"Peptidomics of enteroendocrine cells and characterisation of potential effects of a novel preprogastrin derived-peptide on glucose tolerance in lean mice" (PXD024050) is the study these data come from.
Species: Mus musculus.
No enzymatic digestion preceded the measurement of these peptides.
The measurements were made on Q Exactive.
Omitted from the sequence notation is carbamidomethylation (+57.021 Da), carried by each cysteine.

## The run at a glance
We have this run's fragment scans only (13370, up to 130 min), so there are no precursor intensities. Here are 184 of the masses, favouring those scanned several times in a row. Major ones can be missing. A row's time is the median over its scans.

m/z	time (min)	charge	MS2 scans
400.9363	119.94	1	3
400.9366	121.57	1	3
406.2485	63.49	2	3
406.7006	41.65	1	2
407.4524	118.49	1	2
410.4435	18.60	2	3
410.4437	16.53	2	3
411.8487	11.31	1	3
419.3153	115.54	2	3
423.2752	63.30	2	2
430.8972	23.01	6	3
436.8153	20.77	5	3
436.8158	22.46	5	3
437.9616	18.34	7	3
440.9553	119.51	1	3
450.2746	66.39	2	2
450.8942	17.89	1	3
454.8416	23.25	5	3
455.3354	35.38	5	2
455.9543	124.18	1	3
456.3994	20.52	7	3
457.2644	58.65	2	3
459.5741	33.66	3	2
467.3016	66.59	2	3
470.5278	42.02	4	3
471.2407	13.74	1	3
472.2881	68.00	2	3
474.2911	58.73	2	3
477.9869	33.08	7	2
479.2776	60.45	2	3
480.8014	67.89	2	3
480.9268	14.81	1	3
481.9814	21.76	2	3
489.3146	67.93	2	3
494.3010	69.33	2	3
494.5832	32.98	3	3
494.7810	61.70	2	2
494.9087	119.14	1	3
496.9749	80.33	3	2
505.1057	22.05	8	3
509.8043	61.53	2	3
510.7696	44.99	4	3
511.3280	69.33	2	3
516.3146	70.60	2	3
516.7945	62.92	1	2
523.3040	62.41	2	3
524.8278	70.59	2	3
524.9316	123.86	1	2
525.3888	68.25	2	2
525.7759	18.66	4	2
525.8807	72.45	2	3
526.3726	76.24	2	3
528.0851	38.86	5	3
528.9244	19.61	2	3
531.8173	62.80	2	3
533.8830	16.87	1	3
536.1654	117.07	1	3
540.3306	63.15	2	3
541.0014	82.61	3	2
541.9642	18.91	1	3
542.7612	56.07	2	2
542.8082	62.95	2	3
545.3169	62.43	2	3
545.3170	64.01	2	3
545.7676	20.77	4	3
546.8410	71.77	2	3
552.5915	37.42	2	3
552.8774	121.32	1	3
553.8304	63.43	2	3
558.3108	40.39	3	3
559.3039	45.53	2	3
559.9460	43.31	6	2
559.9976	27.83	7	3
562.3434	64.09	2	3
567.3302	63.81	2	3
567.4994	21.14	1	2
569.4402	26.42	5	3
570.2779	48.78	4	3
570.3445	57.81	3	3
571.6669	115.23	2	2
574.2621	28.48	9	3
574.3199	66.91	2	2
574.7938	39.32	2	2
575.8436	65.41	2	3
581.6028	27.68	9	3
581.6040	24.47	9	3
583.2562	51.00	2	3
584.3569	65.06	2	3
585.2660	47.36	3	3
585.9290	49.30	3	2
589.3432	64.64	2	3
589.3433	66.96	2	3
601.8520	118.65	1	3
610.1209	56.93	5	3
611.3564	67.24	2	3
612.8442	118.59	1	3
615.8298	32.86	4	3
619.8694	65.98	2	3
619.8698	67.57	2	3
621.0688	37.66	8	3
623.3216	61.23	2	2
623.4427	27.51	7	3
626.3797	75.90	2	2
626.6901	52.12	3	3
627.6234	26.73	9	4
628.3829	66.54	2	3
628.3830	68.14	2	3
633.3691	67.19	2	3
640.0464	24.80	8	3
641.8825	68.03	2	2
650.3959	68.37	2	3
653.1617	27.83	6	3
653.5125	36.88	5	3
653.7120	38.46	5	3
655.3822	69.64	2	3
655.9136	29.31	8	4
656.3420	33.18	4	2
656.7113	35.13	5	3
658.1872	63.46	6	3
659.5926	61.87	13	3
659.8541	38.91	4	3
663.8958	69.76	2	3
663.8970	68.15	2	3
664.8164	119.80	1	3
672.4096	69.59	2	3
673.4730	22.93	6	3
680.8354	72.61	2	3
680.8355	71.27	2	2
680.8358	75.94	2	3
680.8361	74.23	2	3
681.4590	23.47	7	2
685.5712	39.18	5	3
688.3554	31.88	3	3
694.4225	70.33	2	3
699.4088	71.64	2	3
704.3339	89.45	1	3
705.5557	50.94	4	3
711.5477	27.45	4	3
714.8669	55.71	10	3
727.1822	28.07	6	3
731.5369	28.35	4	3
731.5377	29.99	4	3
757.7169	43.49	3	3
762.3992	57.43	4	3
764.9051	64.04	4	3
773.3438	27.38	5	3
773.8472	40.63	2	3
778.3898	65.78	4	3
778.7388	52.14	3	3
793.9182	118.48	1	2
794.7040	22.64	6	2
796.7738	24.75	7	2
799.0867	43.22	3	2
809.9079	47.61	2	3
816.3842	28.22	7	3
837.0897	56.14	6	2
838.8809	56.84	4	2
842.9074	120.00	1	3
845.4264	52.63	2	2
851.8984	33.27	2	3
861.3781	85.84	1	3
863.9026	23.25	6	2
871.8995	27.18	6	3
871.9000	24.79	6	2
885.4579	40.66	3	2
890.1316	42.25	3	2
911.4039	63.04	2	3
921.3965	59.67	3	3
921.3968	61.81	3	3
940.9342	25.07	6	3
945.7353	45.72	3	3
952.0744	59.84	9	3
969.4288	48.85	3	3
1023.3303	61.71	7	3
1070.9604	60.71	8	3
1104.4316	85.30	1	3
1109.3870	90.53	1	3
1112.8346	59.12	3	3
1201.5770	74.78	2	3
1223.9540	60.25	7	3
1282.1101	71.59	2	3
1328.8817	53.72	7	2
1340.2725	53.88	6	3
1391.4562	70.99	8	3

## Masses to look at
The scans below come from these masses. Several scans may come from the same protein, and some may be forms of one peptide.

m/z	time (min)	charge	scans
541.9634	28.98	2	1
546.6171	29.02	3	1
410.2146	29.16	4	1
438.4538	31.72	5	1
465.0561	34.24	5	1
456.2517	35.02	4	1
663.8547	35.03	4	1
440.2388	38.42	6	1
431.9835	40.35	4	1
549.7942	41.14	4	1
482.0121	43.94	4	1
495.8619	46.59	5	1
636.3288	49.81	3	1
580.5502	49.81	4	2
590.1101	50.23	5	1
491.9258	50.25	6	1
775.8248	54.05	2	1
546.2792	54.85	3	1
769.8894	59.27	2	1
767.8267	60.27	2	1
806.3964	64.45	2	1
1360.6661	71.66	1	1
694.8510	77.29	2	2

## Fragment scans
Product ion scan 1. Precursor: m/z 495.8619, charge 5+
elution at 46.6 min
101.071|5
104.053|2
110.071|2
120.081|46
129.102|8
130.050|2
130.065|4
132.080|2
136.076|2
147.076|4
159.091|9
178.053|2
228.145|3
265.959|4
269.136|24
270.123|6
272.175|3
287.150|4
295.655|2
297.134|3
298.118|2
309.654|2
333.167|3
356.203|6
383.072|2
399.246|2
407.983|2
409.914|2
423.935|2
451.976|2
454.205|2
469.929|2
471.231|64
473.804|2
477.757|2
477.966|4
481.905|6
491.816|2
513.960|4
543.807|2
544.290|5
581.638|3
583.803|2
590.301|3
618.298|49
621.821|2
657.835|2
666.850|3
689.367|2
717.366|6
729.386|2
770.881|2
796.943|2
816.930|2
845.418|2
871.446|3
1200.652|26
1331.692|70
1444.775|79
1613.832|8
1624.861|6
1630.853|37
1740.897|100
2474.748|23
Fragment matches: y9^2 543.807 | y10 +N 1200.652 | y11 +M 1331.692 | y12 +L 1444.775 | y13 +W 1630.853 | y13^3 544.290 | b2 +RA 228.145 | b3 +Q 356.203 | b4 +D 471.231 | b5 +F 618.298 | b5^2 309.654 | b6 +V 717.366 | b7 +Q 845.418 | y11-NH3^2 657.835 | y13-NH3 1613.832 | y14-H2O 1740.897 | y14-NH3^2 871.446 | b4-NH3 454.205 | a5 590.301 | a6 689.367 | KRN internal 399.246 | immonium Q 101.071 | immonium M 104.053 | immonium F 120.081 | immonium W 159.091
ID: RAQDFVQWLMNTKRNRNNIA
Confidence: confident
Not ruled out: n/a

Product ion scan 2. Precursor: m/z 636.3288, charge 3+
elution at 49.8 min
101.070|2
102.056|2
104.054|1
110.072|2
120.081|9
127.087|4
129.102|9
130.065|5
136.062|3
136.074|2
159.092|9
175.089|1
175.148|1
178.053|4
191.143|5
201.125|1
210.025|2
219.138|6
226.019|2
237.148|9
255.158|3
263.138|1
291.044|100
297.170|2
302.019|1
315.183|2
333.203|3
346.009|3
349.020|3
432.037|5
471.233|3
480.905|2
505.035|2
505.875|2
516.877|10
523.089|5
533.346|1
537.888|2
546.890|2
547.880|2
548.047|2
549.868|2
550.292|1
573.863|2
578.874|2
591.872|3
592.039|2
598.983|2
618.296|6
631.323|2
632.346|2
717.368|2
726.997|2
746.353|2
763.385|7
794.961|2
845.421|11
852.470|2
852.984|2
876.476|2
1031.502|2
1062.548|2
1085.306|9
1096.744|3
Against scan 1, this peptide measures about 568.31 Da lighter. Shared peaks include scan 1's b4, b5, b6 and b7. Moved by the same mass: that scan's y10 to 632.346 (y5 here), y11 to 763.385 (y6 here), y12 to 876.476 (y7 here), y13 to 1062.548 (y8 here).
Fragment matches: y5 632.346 | y6 +M 763.385 | y7 +L 876.476 | y8 +W 1062.548 | b4 471.233 | b5 +F 618.296 | b6 +V 717.368 | b7 +Q 845.421 | b8 +W 1031.502 | y6-NH3 746.353 | immonium Q 101.070 | immonium M 104.054 | immonium F 120.081 | immonium W 159.092
ID: RAQDFVQWLMNTKRN
Confidence: confident
Not ruled out: n/a

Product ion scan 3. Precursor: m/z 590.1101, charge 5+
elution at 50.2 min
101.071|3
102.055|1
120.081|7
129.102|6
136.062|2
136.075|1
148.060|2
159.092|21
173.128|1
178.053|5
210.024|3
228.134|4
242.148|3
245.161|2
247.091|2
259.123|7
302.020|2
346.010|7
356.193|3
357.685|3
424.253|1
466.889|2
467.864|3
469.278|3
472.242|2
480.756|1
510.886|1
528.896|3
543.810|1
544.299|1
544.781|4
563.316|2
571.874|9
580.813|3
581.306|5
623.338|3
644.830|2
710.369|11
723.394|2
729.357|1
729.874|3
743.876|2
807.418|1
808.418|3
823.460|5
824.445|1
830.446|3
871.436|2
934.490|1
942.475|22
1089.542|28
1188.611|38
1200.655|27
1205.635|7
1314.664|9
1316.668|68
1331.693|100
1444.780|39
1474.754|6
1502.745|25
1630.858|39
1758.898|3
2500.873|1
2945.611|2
Compared with scan 1, this peptide measures about 471.24 Da heavier. Shared peaks include that scan's y9^2, y10, y11, y12 and y13. Moved by the same mass: that scan's b4 to 942.475 (b8 here), b5 to 1089.542 (b9 here), b6 to 1188.611 (b10 here), b7 to 1316.668 (b11 here).
Fragment matches: y9^2 543.810 | y10 +N 1200.655 | y11 +M 1331.693 | y12 +L 1444.780 | y13 +W 1630.858 | b8 942.475 | b9 +F 1089.542 | b10 +V 1188.611 | b11 +Q 1316.668 | b12 +W 1502.745 | b13^2 +L 808.418 | y11-NH3 1314.664 | y13-NH3^2 807.418 | a12 1474.754 | VQ internal 228.134 | immonium Q 101.071 | immonium F 120.081 | immonium W 159.092
ID: LDSRRAQDFVQWLMNTKRNRNNIA
Confidence: fairly confident
Not ruled out: n/a

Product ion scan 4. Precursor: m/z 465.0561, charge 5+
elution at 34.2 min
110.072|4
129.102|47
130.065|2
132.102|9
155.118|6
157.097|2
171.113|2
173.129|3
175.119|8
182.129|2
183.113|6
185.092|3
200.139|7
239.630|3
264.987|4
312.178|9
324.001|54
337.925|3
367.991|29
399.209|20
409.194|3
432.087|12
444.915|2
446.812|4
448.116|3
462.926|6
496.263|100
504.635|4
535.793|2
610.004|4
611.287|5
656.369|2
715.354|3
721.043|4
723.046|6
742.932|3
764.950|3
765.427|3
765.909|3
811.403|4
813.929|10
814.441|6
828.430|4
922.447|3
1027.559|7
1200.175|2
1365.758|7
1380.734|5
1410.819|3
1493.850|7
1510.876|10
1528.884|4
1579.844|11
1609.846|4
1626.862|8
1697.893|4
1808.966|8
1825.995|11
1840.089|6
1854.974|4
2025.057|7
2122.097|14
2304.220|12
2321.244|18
Fragment matches: y1 +R 175.119 | y2 +H 312.178 | y3 +S 399.209 | y4 +P 496.263 | y5 +D 611.287 | y7 +SL 811.403 | y18 2025.057 | y19 +P 2122.097 | b2 +KA 200.139 | b10 1027.559 | b17 1825.995 | y4-H2O^2 239.630 | y8-NH3 922.447 | b2-H2O 182.129 | b2-NH3 183.113 | b13-NH3 1365.758 | b17-NH3 1808.966 | p 2321.244 | PS-CO internal 157.097 | PS internal 185.092 | immonium H 110.072
ID: KAPSGRMSVLKNLQSLDPSHR
Confidence: fairly confident
Not ruled out: n/a

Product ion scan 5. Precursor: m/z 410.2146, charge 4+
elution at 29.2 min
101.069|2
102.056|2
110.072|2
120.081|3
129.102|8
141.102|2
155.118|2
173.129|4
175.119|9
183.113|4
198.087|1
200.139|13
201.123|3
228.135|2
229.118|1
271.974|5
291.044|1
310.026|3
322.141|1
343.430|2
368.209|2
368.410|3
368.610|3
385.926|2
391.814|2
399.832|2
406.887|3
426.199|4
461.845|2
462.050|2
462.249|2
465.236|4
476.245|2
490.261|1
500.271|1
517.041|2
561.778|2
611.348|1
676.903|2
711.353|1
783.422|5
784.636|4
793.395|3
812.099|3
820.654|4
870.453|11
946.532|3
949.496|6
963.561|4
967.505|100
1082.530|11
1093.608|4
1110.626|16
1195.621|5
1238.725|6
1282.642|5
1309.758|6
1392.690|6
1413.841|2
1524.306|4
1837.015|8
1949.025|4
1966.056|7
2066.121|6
Fragment matches: y1 +R 175.119 | y4 +ISD 490.261 | y6 +HR 783.422 | y7 +S 870.453 | y8 +P 967.505 | y9 +D 1082.530 | y10 +L 1195.621 | y11 +S 1282.642 | b2 +NL 228.135 | y8-H2O 949.496 | y12-H2O 1392.690 | b4-NH3 426.199 | a2 200.139 | SL-CO internal 173.129 | SL-H2O internal 183.113 | SL internal 201.123 | LD internal 229.118 | immonium H 110.072
ID: NLQSLDPSHRISDR
Confidence: confident
Not ruled out: n/a

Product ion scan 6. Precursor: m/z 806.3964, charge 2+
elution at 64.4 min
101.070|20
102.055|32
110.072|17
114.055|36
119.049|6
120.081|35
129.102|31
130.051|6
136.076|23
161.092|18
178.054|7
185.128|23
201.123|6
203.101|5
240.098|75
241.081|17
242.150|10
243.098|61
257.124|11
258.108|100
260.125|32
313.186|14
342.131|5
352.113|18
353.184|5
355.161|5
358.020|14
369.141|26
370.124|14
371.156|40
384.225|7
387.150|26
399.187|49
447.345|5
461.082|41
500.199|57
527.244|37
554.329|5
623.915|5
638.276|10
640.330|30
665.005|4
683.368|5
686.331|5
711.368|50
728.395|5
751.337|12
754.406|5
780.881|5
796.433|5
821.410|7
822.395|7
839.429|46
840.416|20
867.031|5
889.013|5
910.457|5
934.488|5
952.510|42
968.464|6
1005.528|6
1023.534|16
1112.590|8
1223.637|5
Fragment matches: y2 +AA 161.092 | y11 1112.590 | b1 +[Acetyl]-A 114.055 | b2 +E 243.098 | b3 +Q 371.156 | b4 +E 500.199 | y4-H2O 384.225 | y12-H2O 1223.637 | immonium Q 101.070 | immonium E 102.055
ID: [Acetyl]-AEQEPTAEQLAQIAA
Confidence: fairly confident
Not ruled out: n/a

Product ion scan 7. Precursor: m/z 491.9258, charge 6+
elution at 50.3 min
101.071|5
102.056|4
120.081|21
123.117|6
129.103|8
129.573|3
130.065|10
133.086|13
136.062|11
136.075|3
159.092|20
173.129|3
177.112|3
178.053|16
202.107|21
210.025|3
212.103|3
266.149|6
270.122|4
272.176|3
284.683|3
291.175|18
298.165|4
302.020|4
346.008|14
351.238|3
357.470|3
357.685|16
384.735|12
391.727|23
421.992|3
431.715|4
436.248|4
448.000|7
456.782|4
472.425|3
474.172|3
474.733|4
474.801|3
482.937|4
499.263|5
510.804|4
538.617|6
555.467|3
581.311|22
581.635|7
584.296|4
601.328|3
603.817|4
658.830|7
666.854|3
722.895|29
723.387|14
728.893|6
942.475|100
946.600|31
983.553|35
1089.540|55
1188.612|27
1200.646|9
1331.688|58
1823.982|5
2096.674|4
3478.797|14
Same neutral mass as scan 3, in a different charge state and at about the same time. Shared peaks include scan 3's b8, b9, b10, y10 and y11.
Fragment matches: y10 1200.646 | y11 +M 1331.688 | y12^2 +L 722.895 | b8 942.475 | b9 +F 1089.540 | b10 +V 1188.612 | b11^2 +Q 658.830 | immonium Q 101.071 | immonium F 120.081 | immonium W 159.092
ID: LDSRRAQDFVQWLMNTKRNRNNIA
Confidence: fairly confident
Not ruled out: n/a

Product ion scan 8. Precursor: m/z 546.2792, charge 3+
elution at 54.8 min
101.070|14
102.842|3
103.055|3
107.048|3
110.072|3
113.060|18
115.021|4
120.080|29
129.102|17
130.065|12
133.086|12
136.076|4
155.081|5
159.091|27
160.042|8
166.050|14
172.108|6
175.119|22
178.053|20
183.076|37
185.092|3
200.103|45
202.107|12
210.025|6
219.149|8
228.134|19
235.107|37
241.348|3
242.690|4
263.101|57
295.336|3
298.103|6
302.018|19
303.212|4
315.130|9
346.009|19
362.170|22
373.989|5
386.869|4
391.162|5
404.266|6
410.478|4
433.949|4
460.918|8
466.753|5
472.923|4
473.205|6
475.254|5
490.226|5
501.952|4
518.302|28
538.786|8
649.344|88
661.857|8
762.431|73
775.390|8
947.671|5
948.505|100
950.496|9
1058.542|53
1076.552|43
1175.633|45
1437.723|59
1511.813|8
Fragment matches: y1 +R 175.119 | y2 +K 303.212 | y3 +T 404.266 | y4 +N 518.302 | y5 +M 649.344 | y6 +L 762.431 | y7 +W 948.505 | y8 +Q 1076.552 | y8^2 538.786 | y9 +V 1175.633 | y10^2 +F 661.857 | y11 +D 1437.723 | b2 +AQ 200.103 | b3 +D 315.130 | y8-H2O 1058.542 | b2-NH3 183.076 | b3-NH3 298.103 | a2 172.108 | VQ internal 228.134 | DF-CO internal 235.107 | DF internal 263.101 | DFV internal 362.170 | QDF internal 391.162 | QDFV internal 490.226 | immonium Q 101.070 | immonium F 120.080 | immonium W 159.091
ID: AQDFVQWLMNTKR
Confidence: confident
Not ruled out: n/a

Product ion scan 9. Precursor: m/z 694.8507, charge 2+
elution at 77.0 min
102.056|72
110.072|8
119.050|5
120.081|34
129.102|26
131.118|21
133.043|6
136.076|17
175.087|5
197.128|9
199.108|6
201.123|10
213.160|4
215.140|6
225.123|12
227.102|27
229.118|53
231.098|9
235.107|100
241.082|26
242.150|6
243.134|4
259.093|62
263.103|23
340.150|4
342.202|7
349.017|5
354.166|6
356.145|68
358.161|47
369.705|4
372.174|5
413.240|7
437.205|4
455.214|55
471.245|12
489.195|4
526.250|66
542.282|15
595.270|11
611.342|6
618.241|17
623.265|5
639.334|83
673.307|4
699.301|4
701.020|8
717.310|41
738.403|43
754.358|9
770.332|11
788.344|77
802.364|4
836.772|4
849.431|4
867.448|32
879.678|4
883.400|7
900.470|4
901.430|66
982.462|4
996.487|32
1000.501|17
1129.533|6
Fragment matches: b2 +EE 259.093 | b3 +P 356.145 | b5 +LG 526.250 | b6 +L 639.334 | b8 +EV 867.448 | b2-H2O 241.082 | b8-H2O 849.431 | a1 102.056 | a2 231.098 | a6 611.342 | LEV internal 342.202 | LGLE internal 413.240 | immonium F 120.081
ID: EEPLGLEVDQFL
Confidence: tentative
Not ruled out: n/a

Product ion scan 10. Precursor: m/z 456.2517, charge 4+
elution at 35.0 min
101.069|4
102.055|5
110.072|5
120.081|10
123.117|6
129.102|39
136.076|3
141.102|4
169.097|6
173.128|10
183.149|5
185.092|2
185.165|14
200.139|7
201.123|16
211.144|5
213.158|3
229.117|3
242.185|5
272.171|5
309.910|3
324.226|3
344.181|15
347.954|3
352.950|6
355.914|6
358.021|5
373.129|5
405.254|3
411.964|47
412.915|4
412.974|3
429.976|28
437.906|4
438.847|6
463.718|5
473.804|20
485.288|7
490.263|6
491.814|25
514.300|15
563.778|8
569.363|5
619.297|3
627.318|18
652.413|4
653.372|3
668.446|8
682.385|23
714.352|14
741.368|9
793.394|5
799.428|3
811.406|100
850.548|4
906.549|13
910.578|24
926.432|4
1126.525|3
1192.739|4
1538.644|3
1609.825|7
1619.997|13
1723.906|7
Fragment matches: y4 490.263 | y5 +H 627.318 | y6 +S 714.352 | y7 +P 811.406 | y8 +D 926.432 | y8^2 463.718 | y10^2 +SL 563.778 | y13^2 +NLQ 741.368 | y14 +K 1609.825 | b2 +VL 213.158 | y7-H2O 793.394 | y11-NH3^2 619.297 | b3-NH3 324.226 | a2 185.165 | immonium Q 101.069 | immonium H 110.072
ID: VLKNLQSLDPSHRISD
Confidence: confident
Not ruled out: n/a

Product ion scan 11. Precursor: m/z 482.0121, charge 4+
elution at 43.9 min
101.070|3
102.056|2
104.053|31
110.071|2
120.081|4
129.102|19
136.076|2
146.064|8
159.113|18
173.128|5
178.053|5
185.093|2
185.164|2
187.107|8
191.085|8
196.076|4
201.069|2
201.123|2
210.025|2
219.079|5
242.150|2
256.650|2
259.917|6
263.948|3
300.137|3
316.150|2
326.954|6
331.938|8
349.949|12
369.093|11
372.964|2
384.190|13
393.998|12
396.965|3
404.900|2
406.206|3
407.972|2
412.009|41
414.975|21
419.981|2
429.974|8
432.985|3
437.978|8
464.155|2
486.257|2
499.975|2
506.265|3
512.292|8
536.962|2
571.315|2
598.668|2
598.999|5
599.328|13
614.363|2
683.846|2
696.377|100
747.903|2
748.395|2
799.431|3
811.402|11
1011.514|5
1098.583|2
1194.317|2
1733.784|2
Fragment matches: y4 512.292 | y4^2 256.650 | y5 +S 599.328 | y6 +P 696.377 | y7 +D 811.402 | y7^2 406.206 | y9 +SL 1011.514 | y9^2 506.265 | y13^2 747.903 | y16^3 +SVL 598.668 | b2 +MS 219.079 | y2-H2O 201.123 | b2-H2O 201.069 | b3-H2O 300.137 | a2 191.085 | SV-CO internal 159.113 | PS internal 185.093 | SV internal 187.107 | LQ internal 242.150 | SLD internal 316.150 | immonium Q 101.070 | immonium M 104.053 | immonium H 110.071
ID: MSVLKNLQSLDPSHRIS
Confidence: confident
Not ruled out: n/a

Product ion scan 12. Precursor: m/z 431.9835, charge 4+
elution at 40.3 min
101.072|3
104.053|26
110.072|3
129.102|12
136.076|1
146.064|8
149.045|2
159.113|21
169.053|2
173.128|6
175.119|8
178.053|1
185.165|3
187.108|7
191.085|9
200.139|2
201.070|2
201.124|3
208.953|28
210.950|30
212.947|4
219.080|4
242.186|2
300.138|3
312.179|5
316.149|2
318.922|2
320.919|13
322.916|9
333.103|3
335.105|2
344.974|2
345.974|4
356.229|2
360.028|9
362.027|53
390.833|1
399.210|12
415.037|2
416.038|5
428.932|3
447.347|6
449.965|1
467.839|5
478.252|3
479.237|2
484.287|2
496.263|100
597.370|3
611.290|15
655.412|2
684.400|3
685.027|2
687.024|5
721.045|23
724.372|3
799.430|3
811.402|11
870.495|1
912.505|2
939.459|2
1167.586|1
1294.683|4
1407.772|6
Relative to scan 11, this peptide measures about 200.11 Da lighter. Shared peaks include that scan's b2. Shifted by that mass: scan 11's y4 to 312.179 (y2 here), y5 to 399.210 (y3 here), y6 to 496.263 (y4 here), y7 to 611.290 (y5 here), y9 to 811.402 (y7 here).
Fragment matches: y1 +R 175.119 | y2 +H 312.179 | y3 +S 399.210 | y4 +P 496.263 | y5 +D 611.290 | y6 +L 724.372 | y7 +S 811.402 | y8 +Q 939.459 | y11 +KNL 1294.683 | y12 +L 1407.772 | b2 +MS 219.080 | y4-H2O 478.252 | y4-NH3 479.237 | b2-H2O 201.070 | b3-H2O 300.138 | a2 191.085 | SV-CO internal 159.113 | SL-CO internal 173.128 | SV internal 187.108 | SL internal 201.124 | LK internal 242.186 | SLD internal 316.149 | LKN internal 356.229 | KNLQ internal 484.287 | immonium Q 101.072 | immonium M 104.053 | immonium H 110.072
ID: MSVLKNLQSLDPSHR
Confidence: confident
Not ruled out: n/a

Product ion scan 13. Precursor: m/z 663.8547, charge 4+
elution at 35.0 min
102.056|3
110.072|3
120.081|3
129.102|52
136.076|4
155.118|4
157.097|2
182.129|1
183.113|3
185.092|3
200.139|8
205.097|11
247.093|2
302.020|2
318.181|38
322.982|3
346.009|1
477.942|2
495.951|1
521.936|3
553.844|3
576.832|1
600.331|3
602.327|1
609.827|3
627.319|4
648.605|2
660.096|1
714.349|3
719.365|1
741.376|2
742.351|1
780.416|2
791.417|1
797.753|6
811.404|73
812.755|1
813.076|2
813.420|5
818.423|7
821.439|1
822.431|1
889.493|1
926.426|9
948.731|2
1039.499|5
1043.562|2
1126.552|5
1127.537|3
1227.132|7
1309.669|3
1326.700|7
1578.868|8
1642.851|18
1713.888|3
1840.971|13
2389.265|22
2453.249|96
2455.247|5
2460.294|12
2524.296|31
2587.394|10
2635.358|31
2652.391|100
Against scan 10, the neutral mass is about 830.41 Da heavier. Recurring here: scan 10's y5, y6, y7, y8 and y13^2. Shifted by that mass: that scan's b2 to 1043.562 (b10 here).
Fragment matches: y5 627.319 | y6 +S 714.349 | y7 +P 811.404 | y8 +D 926.426 | y9 +L 1039.499 | y10 +S 1126.552 | y13^2 +NLQ 741.376 | y22 2453.249 | y22^2 1227.132 | y22^3 818.423 | y23 +A 2524.296 | b2 +KA 200.139 | b10 1043.562 | y22-CH4SO 2389.265 | y23-CH4SO 2460.294 | b2-H2O 182.129 | b2-NH3 183.113 | p^2 1326.700 | p 2652.391 | immonium H 110.072
ID: KAPSGRM[Oxidation]SVLKNLQSLDPSHRISD
Confidence: fairly confident
Not ruled out: n/a

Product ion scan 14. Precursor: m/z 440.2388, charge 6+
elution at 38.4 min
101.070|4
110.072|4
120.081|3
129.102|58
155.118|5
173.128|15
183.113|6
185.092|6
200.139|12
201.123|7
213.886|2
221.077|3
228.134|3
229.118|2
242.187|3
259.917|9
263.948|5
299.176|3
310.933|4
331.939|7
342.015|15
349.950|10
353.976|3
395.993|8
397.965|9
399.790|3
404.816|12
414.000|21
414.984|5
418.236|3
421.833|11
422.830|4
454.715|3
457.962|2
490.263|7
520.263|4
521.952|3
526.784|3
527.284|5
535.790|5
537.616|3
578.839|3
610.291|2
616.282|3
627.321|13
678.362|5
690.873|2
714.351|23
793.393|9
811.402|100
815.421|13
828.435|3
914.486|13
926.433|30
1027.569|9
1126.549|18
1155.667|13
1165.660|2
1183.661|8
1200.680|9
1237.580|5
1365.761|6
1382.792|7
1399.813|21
Relative to scan 13, this peptide measures about 16.00 Da lighter. Recurring here: that scan's b2, y5, y6, y7, y8 and y10. Shifted by that mass: that scan's b10 to 1027.569.
Fragment matches: y2 +SD 221.077 | y4 +RI 490.263 | y5 +H 627.321 | y6 +S 714.351 | y7 +P 811.402 | y8 +D 926.433 | y9^2 +L 520.263 | y10 +S 1126.549 | b2 +KA 200.139 | b6^2 299.176 | b8 +MS 815.421 | b9 +V 914.486 | b10 +L 1027.569 | b11 +K 1155.667 | b13 +NL 1382.792 | y5-NH3 610.291 | y7-H2O 793.393 | y8-H2O^2 454.715 | y11-NH3 1237.580 | b2-NH3 183.113 | b13-NH3 1365.761 | SL-CO internal 173.128 | PS internal 185.092 | SL internal 201.123 | NL internal 228.134 | LD internal 229.118 | LK internal 242.187 | PSGRMS internal 616.282 | immonium Q 101.070 | immonium H 110.072
ID: KAPSGRMSVLKNLQSLDPSHRISD
Confidence: confident
Not ruled out: n/a

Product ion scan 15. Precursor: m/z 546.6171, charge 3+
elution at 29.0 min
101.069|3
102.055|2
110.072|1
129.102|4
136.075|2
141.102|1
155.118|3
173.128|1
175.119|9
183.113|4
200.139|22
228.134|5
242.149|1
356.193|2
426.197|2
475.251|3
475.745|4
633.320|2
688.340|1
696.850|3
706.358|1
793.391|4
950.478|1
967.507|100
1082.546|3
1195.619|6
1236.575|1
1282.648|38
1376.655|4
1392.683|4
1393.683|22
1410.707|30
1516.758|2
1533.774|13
Same neutral mass as scan 5, in a different charge state and at about the same time. Shared peaks include scan 5's b2, y1, y8, y10 and y11.
Fragment matches: y1 +R 175.119 | y8 967.507 | y10 +LD 1195.619 | y11 +S 1282.648 | y12 +Q 1410.707 | b2 +NL 228.134 | b3 +Q 356.193 | y8-NH3 950.478 | y8-H2O^2 475.251 | y8-NH3^2 475.745 | y11-NH3^2 633.320 | y12-NH3 1393.683 | y12-H2O^2 696.850 | b4-NH3 426.197 | a2 200.139 | LQ internal 242.149 | immonium H 110.072
ID: NLQSLDPSHRISDR
Confidence: fairly confident
Not ruled out: n/a

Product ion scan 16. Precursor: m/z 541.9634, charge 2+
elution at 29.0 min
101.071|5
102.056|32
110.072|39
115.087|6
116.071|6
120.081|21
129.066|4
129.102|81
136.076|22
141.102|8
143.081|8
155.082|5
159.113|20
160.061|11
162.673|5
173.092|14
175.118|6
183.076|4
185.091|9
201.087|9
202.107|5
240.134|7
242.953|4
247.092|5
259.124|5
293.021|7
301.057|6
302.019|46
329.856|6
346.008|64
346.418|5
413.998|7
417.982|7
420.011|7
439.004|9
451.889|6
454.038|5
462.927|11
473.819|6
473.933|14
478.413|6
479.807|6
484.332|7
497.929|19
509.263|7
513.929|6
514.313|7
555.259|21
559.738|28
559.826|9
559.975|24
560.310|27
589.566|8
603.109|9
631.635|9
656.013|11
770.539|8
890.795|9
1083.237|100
Fragment matches: no assignments
ID: no confident match

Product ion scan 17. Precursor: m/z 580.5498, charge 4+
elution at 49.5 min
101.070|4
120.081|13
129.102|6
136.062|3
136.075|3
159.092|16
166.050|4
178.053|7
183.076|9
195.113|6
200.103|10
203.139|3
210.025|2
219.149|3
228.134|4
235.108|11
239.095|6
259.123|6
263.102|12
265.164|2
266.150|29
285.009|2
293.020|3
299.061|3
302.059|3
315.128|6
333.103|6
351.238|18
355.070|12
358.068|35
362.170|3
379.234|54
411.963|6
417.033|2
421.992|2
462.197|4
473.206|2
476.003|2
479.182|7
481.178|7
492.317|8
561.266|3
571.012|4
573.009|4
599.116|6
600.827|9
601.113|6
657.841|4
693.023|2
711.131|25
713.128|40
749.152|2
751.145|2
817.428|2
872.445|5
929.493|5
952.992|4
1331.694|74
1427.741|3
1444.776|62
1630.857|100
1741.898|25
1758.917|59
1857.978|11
Relative to scan 1, the neutral mass is about 156.10 Da lighter. Shared peaks include that scan's y11, y12 and y13. Moved by the same mass: scan 1's b3 to 200.103 (b2 here), b4 to 315.128 (b3 here), b5 to 462.197 (b4 here), b6 to 561.266 (b5 here).
Fragment matches: y2 +IA 203.139 | y10^2 600.827 | y11 +M 1331.694 | y12 +L 1444.776 | y13 +W 1630.857 | y14 +Q 1758.917 | y15 +V 1857.978 | y15^2 929.493 | b2 +AQ 200.103 | b3 +D 315.128 | b4 +F 462.197 | b5 +V 561.266 | y11-NH3^2 657.841 | y12-NH3 1427.741 | y14-NH3 1741.898 | b2-NH3 183.076 | VQ internal 228.134 | DF-CO internal 235.108 | DF internal 263.102 | DFV internal 362.170 | immonium Q 101.070 | immonium F 120.081 | immonium W 159.092
ID: AQDFVQWLMNTKRNRNNIA
Confidence: confident
Not ruled out: n/a

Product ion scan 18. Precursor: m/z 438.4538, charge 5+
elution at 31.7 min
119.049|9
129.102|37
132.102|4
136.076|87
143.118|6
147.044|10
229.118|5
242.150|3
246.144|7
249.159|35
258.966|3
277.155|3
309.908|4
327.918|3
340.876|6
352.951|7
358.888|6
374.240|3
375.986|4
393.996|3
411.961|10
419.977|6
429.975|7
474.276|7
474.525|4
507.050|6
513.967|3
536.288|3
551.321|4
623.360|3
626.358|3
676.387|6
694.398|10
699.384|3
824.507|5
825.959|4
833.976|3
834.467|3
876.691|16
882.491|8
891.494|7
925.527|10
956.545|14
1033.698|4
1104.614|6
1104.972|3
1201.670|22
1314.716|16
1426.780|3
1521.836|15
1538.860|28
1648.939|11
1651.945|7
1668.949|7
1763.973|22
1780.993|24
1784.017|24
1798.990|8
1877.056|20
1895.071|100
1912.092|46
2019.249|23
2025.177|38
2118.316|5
Fragment matches: y1 +L 132.102 | y2 +N 246.144 | y3 +K 374.240 | y10 1104.614 | y11 +P 1201.670 | y16 1784.017 | y17 +Q 1912.092 | y17^2 956.545 | y18 +I 2025.177 | b2 +YI 277.155 | y2-NH3 229.118 | y17-NH3 1895.071 | a2 249.159 | IQ internal 242.150 | immonium Y 136.076
ID: YIQQVRKAPSGRMSVLKNL
Confidence: fairly confident
Not ruled out: n/a

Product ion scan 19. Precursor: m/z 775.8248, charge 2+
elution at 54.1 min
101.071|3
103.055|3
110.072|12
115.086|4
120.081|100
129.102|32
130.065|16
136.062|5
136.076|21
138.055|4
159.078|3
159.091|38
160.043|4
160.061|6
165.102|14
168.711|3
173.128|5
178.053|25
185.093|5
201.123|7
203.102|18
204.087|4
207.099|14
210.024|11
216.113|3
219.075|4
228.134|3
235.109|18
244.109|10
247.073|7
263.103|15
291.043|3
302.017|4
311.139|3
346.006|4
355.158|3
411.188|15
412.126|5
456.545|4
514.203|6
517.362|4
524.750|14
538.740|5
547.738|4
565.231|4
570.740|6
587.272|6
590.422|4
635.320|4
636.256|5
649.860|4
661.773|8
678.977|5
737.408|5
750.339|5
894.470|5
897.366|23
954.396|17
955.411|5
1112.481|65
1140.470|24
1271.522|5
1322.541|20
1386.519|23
Fragment matches: y1 +F-[Amidated] 165.102 | b2 +IS 201.123 | b5 +DRD 587.272 | b6 +Y 750.339 | b7 +M[Oxidation] 897.366 | b8 +G 954.396 | b9 +W 1140.470 | b9^2 570.740 | b10 +M 1271.522 | b10^2 636.256 | b11 +D 1386.519 | b11-CH4SO 1322.541 | a2 173.128 | a9 1112.481 | GW-CO internal 216.113 | GW internal 244.109 | MD internal 247.073 | immonium F 120.081 | immonium Y 136.076 | immonium W 159.091
ID: ISDRDYM[Oxidation]GWMDF-[Amidated]
Confidence: confident
Not ruled out: n/a

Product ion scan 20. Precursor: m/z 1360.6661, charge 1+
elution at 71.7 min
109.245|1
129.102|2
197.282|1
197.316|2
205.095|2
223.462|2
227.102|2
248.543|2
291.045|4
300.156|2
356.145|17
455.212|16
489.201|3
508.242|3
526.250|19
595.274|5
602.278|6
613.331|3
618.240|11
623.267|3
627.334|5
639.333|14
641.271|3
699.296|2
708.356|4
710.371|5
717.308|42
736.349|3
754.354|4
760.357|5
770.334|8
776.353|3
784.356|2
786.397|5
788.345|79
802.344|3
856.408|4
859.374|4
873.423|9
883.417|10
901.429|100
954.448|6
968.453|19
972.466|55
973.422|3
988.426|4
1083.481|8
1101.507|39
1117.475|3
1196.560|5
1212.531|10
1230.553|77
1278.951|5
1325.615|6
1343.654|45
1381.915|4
Fragment matches: b4 489.201 | b5 +E 618.240 | b6 +V 717.308 | b7 +A 788.345 | b8 +I 901.429 | b9 +A 972.466 | b10 +E 1101.507 | b11 +E 1230.553 | b6-H2O 699.296 | b7-H2O 770.334 | b8-H2O 883.417 | b9-H2O 954.448 | b11-H2O 1212.531 | PE internal 227.102 | EVA internal 300.156 | PEE internal 356.145 | PEEV internal 455.212 | PEEVA internal 526.250 | PEEVAI internal 639.333
ID: DFPEEVAIAEEL-[Amidated]
Confidence: confident
Not ruled out: n/a

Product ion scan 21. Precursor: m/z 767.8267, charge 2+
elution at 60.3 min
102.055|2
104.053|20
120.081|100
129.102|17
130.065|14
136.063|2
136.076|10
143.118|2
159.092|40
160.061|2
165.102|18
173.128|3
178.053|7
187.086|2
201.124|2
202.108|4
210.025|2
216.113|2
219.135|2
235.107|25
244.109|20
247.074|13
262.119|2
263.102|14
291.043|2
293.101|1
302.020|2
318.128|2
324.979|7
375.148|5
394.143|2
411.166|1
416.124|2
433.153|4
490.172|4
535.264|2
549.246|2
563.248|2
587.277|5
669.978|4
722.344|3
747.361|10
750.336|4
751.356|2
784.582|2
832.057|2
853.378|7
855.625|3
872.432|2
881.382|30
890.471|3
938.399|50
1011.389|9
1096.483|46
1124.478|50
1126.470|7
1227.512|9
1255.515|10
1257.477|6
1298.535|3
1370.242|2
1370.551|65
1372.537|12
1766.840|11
Compared with scan 19, this peptide measures about 16.00 Da lighter. The peaks in common include that scan's b2, b5, b6 and y1. Moved by the same mass: scan 19's b7 to 881.382, b8 to 938.399, b9 to 1124.478, b10 to 1255.515, b11 to 1370.551.
Fragment matches: y1 +F-[Amidated] 165.102 | y3 +MD 411.166 | b2 +IS 201.124 | b5 +DRD 587.277 | b6 +Y 750.336 | b7 +M 881.382 | b8 +G 938.399 | b9 +W 1124.478 | b10 +M 1255.515 | b11 +D 1370.551 | y2-H2O 262.119 | a2 173.128 | a6 722.344 | a9 1096.483 | GW-CO internal 216.113 | GW internal 244.109 | MD internal 247.074 | WM internal 318.128 | MGW internal 375.148 | WMD internal 433.153 | GWMD internal 490.172 | immonium M 104.053 | immonium F 120.081 | immonium Y 136.076 | immonium W 159.092
ID: ISDRDYMGWMDF-[Amidated]
Confidence: confident
Not ruled out: n/a

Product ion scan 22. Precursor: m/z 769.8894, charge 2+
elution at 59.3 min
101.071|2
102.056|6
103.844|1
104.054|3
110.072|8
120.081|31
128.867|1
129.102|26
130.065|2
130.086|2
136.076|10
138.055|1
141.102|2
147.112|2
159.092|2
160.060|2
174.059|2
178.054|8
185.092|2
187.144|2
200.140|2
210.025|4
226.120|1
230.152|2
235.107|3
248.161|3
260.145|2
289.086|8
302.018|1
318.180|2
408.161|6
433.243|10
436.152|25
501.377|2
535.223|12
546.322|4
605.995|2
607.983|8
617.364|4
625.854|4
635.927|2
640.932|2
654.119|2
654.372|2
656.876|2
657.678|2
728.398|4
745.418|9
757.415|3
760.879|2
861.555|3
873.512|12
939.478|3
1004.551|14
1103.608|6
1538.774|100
Fragment matches: y1 +K 147.112 | y2 +T 248.161 | y5 +GGA 433.243 | y6 +L 546.322 | y7 +A 617.364 | y8 +Q 745.418 | y9 +K 873.512 | y10 +M 1004.551 | y11 +V 1103.608 | y12^2 +F 625.854 | b1 +[Acetyl]-M 174.059 | b2 +D 289.086 | b3 +F 436.152 | b4 +V 535.223 | y1-H2O 129.102 | y1-NH3 130.086 | y2-H2O 230.152 | y8-NH3 728.398 | a3 408.161 | p-H2O^2 760.879 | p 1538.774 | immonium Q 101.071 | immonium M 104.054 | immonium F 120.081
ID: [Acetyl]-MDFVMKQALGGATK
Confidence: confident
Not ruled out: n/a

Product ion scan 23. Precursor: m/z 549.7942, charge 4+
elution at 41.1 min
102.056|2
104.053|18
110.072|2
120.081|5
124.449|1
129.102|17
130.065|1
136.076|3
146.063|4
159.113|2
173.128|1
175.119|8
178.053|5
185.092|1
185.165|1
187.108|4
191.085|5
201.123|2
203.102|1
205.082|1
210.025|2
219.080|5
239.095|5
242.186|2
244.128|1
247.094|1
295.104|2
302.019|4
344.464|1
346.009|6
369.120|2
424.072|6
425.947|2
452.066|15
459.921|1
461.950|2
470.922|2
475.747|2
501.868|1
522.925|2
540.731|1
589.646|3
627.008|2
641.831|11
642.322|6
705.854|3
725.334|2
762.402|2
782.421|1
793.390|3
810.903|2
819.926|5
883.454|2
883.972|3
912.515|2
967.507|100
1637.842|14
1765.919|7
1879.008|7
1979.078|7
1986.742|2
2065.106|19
Against scan 11, the neutral mass is about 271.13 Da heavier. Shared peaks include scan 11's b2. Moved by the same mass, divided by the ion's charge: scan 11's y6 to 967.507 (y8 here), y9^2 to 641.831 (y11^2 here), y13^2 to 883.454 (y15^2 here).
Fragment matches: y1 +R 175.119 | y8 967.507 | y11^2 +SLD 641.831 | y12^2 +Q 705.854 | y13^2 +L 762.402 | y14 +N 1637.842 | y15 +K 1765.919 | y15^2 883.454 | y16 +L 1879.008 | y16^3 627.008 | y18 +SV 2065.106 | b2 +MS 219.080 | y8-NH3^2 475.747 | y14-NH3^2 810.903 | a2 191.085 | SV-CO internal 159.113 | SL-CO internal 173.128 | PS internal 185.092 | SV internal 187.108 | SL internal 201.123 | LK internal 242.186 | immonium M 104.053 | immonium H 110.072
ID: MSVLKNLQSLDPSHRISDR
Confidence: confident
Not ruled out: n/a

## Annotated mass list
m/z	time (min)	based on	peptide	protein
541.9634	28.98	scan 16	unknown	-
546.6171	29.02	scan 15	NLQSLDPSHRISDR	Cck
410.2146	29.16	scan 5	NLQSLDPSHRISDR	Cck
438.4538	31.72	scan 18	YIQQVRKAPSGRMSVLKNL	Cck
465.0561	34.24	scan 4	KAPSGRMSVLKNLQSLDPSHR	Cck
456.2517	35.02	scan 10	VLKNLQSLDPSHRISD	Cck
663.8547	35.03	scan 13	KAPSGRM[Oxidation]SVLKNLQSLDPSHRISD	Cck
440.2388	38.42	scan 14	KAPSGRMSVLKNLQSLDPSHRISD	Cck
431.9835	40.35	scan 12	MSVLKNLQSLDPSHR	Cck
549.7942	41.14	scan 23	MSVLKNLQSLDPSHRISDR	Cck
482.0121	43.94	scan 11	MSVLKNLQSLDPSHRIS	Cck
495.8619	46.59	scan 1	RAQDFVQWLMNTKRNRNNIA	Gcg
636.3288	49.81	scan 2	RAQDFVQWLMNTKRN	Gcg
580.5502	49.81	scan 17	AQDFVQWLMNTKRNRNNIA	Gcg
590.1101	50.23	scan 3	LDSRRAQDFVQWLMNTKRNRNNIA	Gcg
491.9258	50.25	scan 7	LDSRRAQDFVQWLMNTKRNRNNIA	Gcg
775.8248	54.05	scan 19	ISDRDYM[Oxidation]GWMDF-[Amidated]	Cck
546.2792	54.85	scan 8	AQDFVQWLMNTKR	Gcg
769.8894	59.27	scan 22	[Acetyl]-MDFVMKQALGGATK	Cplx2
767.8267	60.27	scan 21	ISDRDYMGWMDF-[Amidated]	Cck
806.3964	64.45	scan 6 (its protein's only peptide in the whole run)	[Acetyl]-AEQEPTAEQLAQIAA	Arhgdia (rests on one peptide)
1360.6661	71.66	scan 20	DFPEEVAIAEEL-[Amidated]	Gcg
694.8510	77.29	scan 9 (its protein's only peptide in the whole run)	EEPLGLEVDQFL (only a guess)	Nop53, if the peptide is right (rests on one peptide)

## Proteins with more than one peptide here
- Scans 1, 2, 3, 7, 8, 17 and 20: 6 peptides of Pro-glucagon (Gcg, P55095). These scans cover residues 66-89 and 131-142 of its 180 residues.
- Scans 4, 5, 10, 11, 12, 13, 14, 15, 18, 19, 21 and 23: 9 peptides of Cholecystokinin (Cck, P09240). These scans cover residues 65-103 of its 115 residues.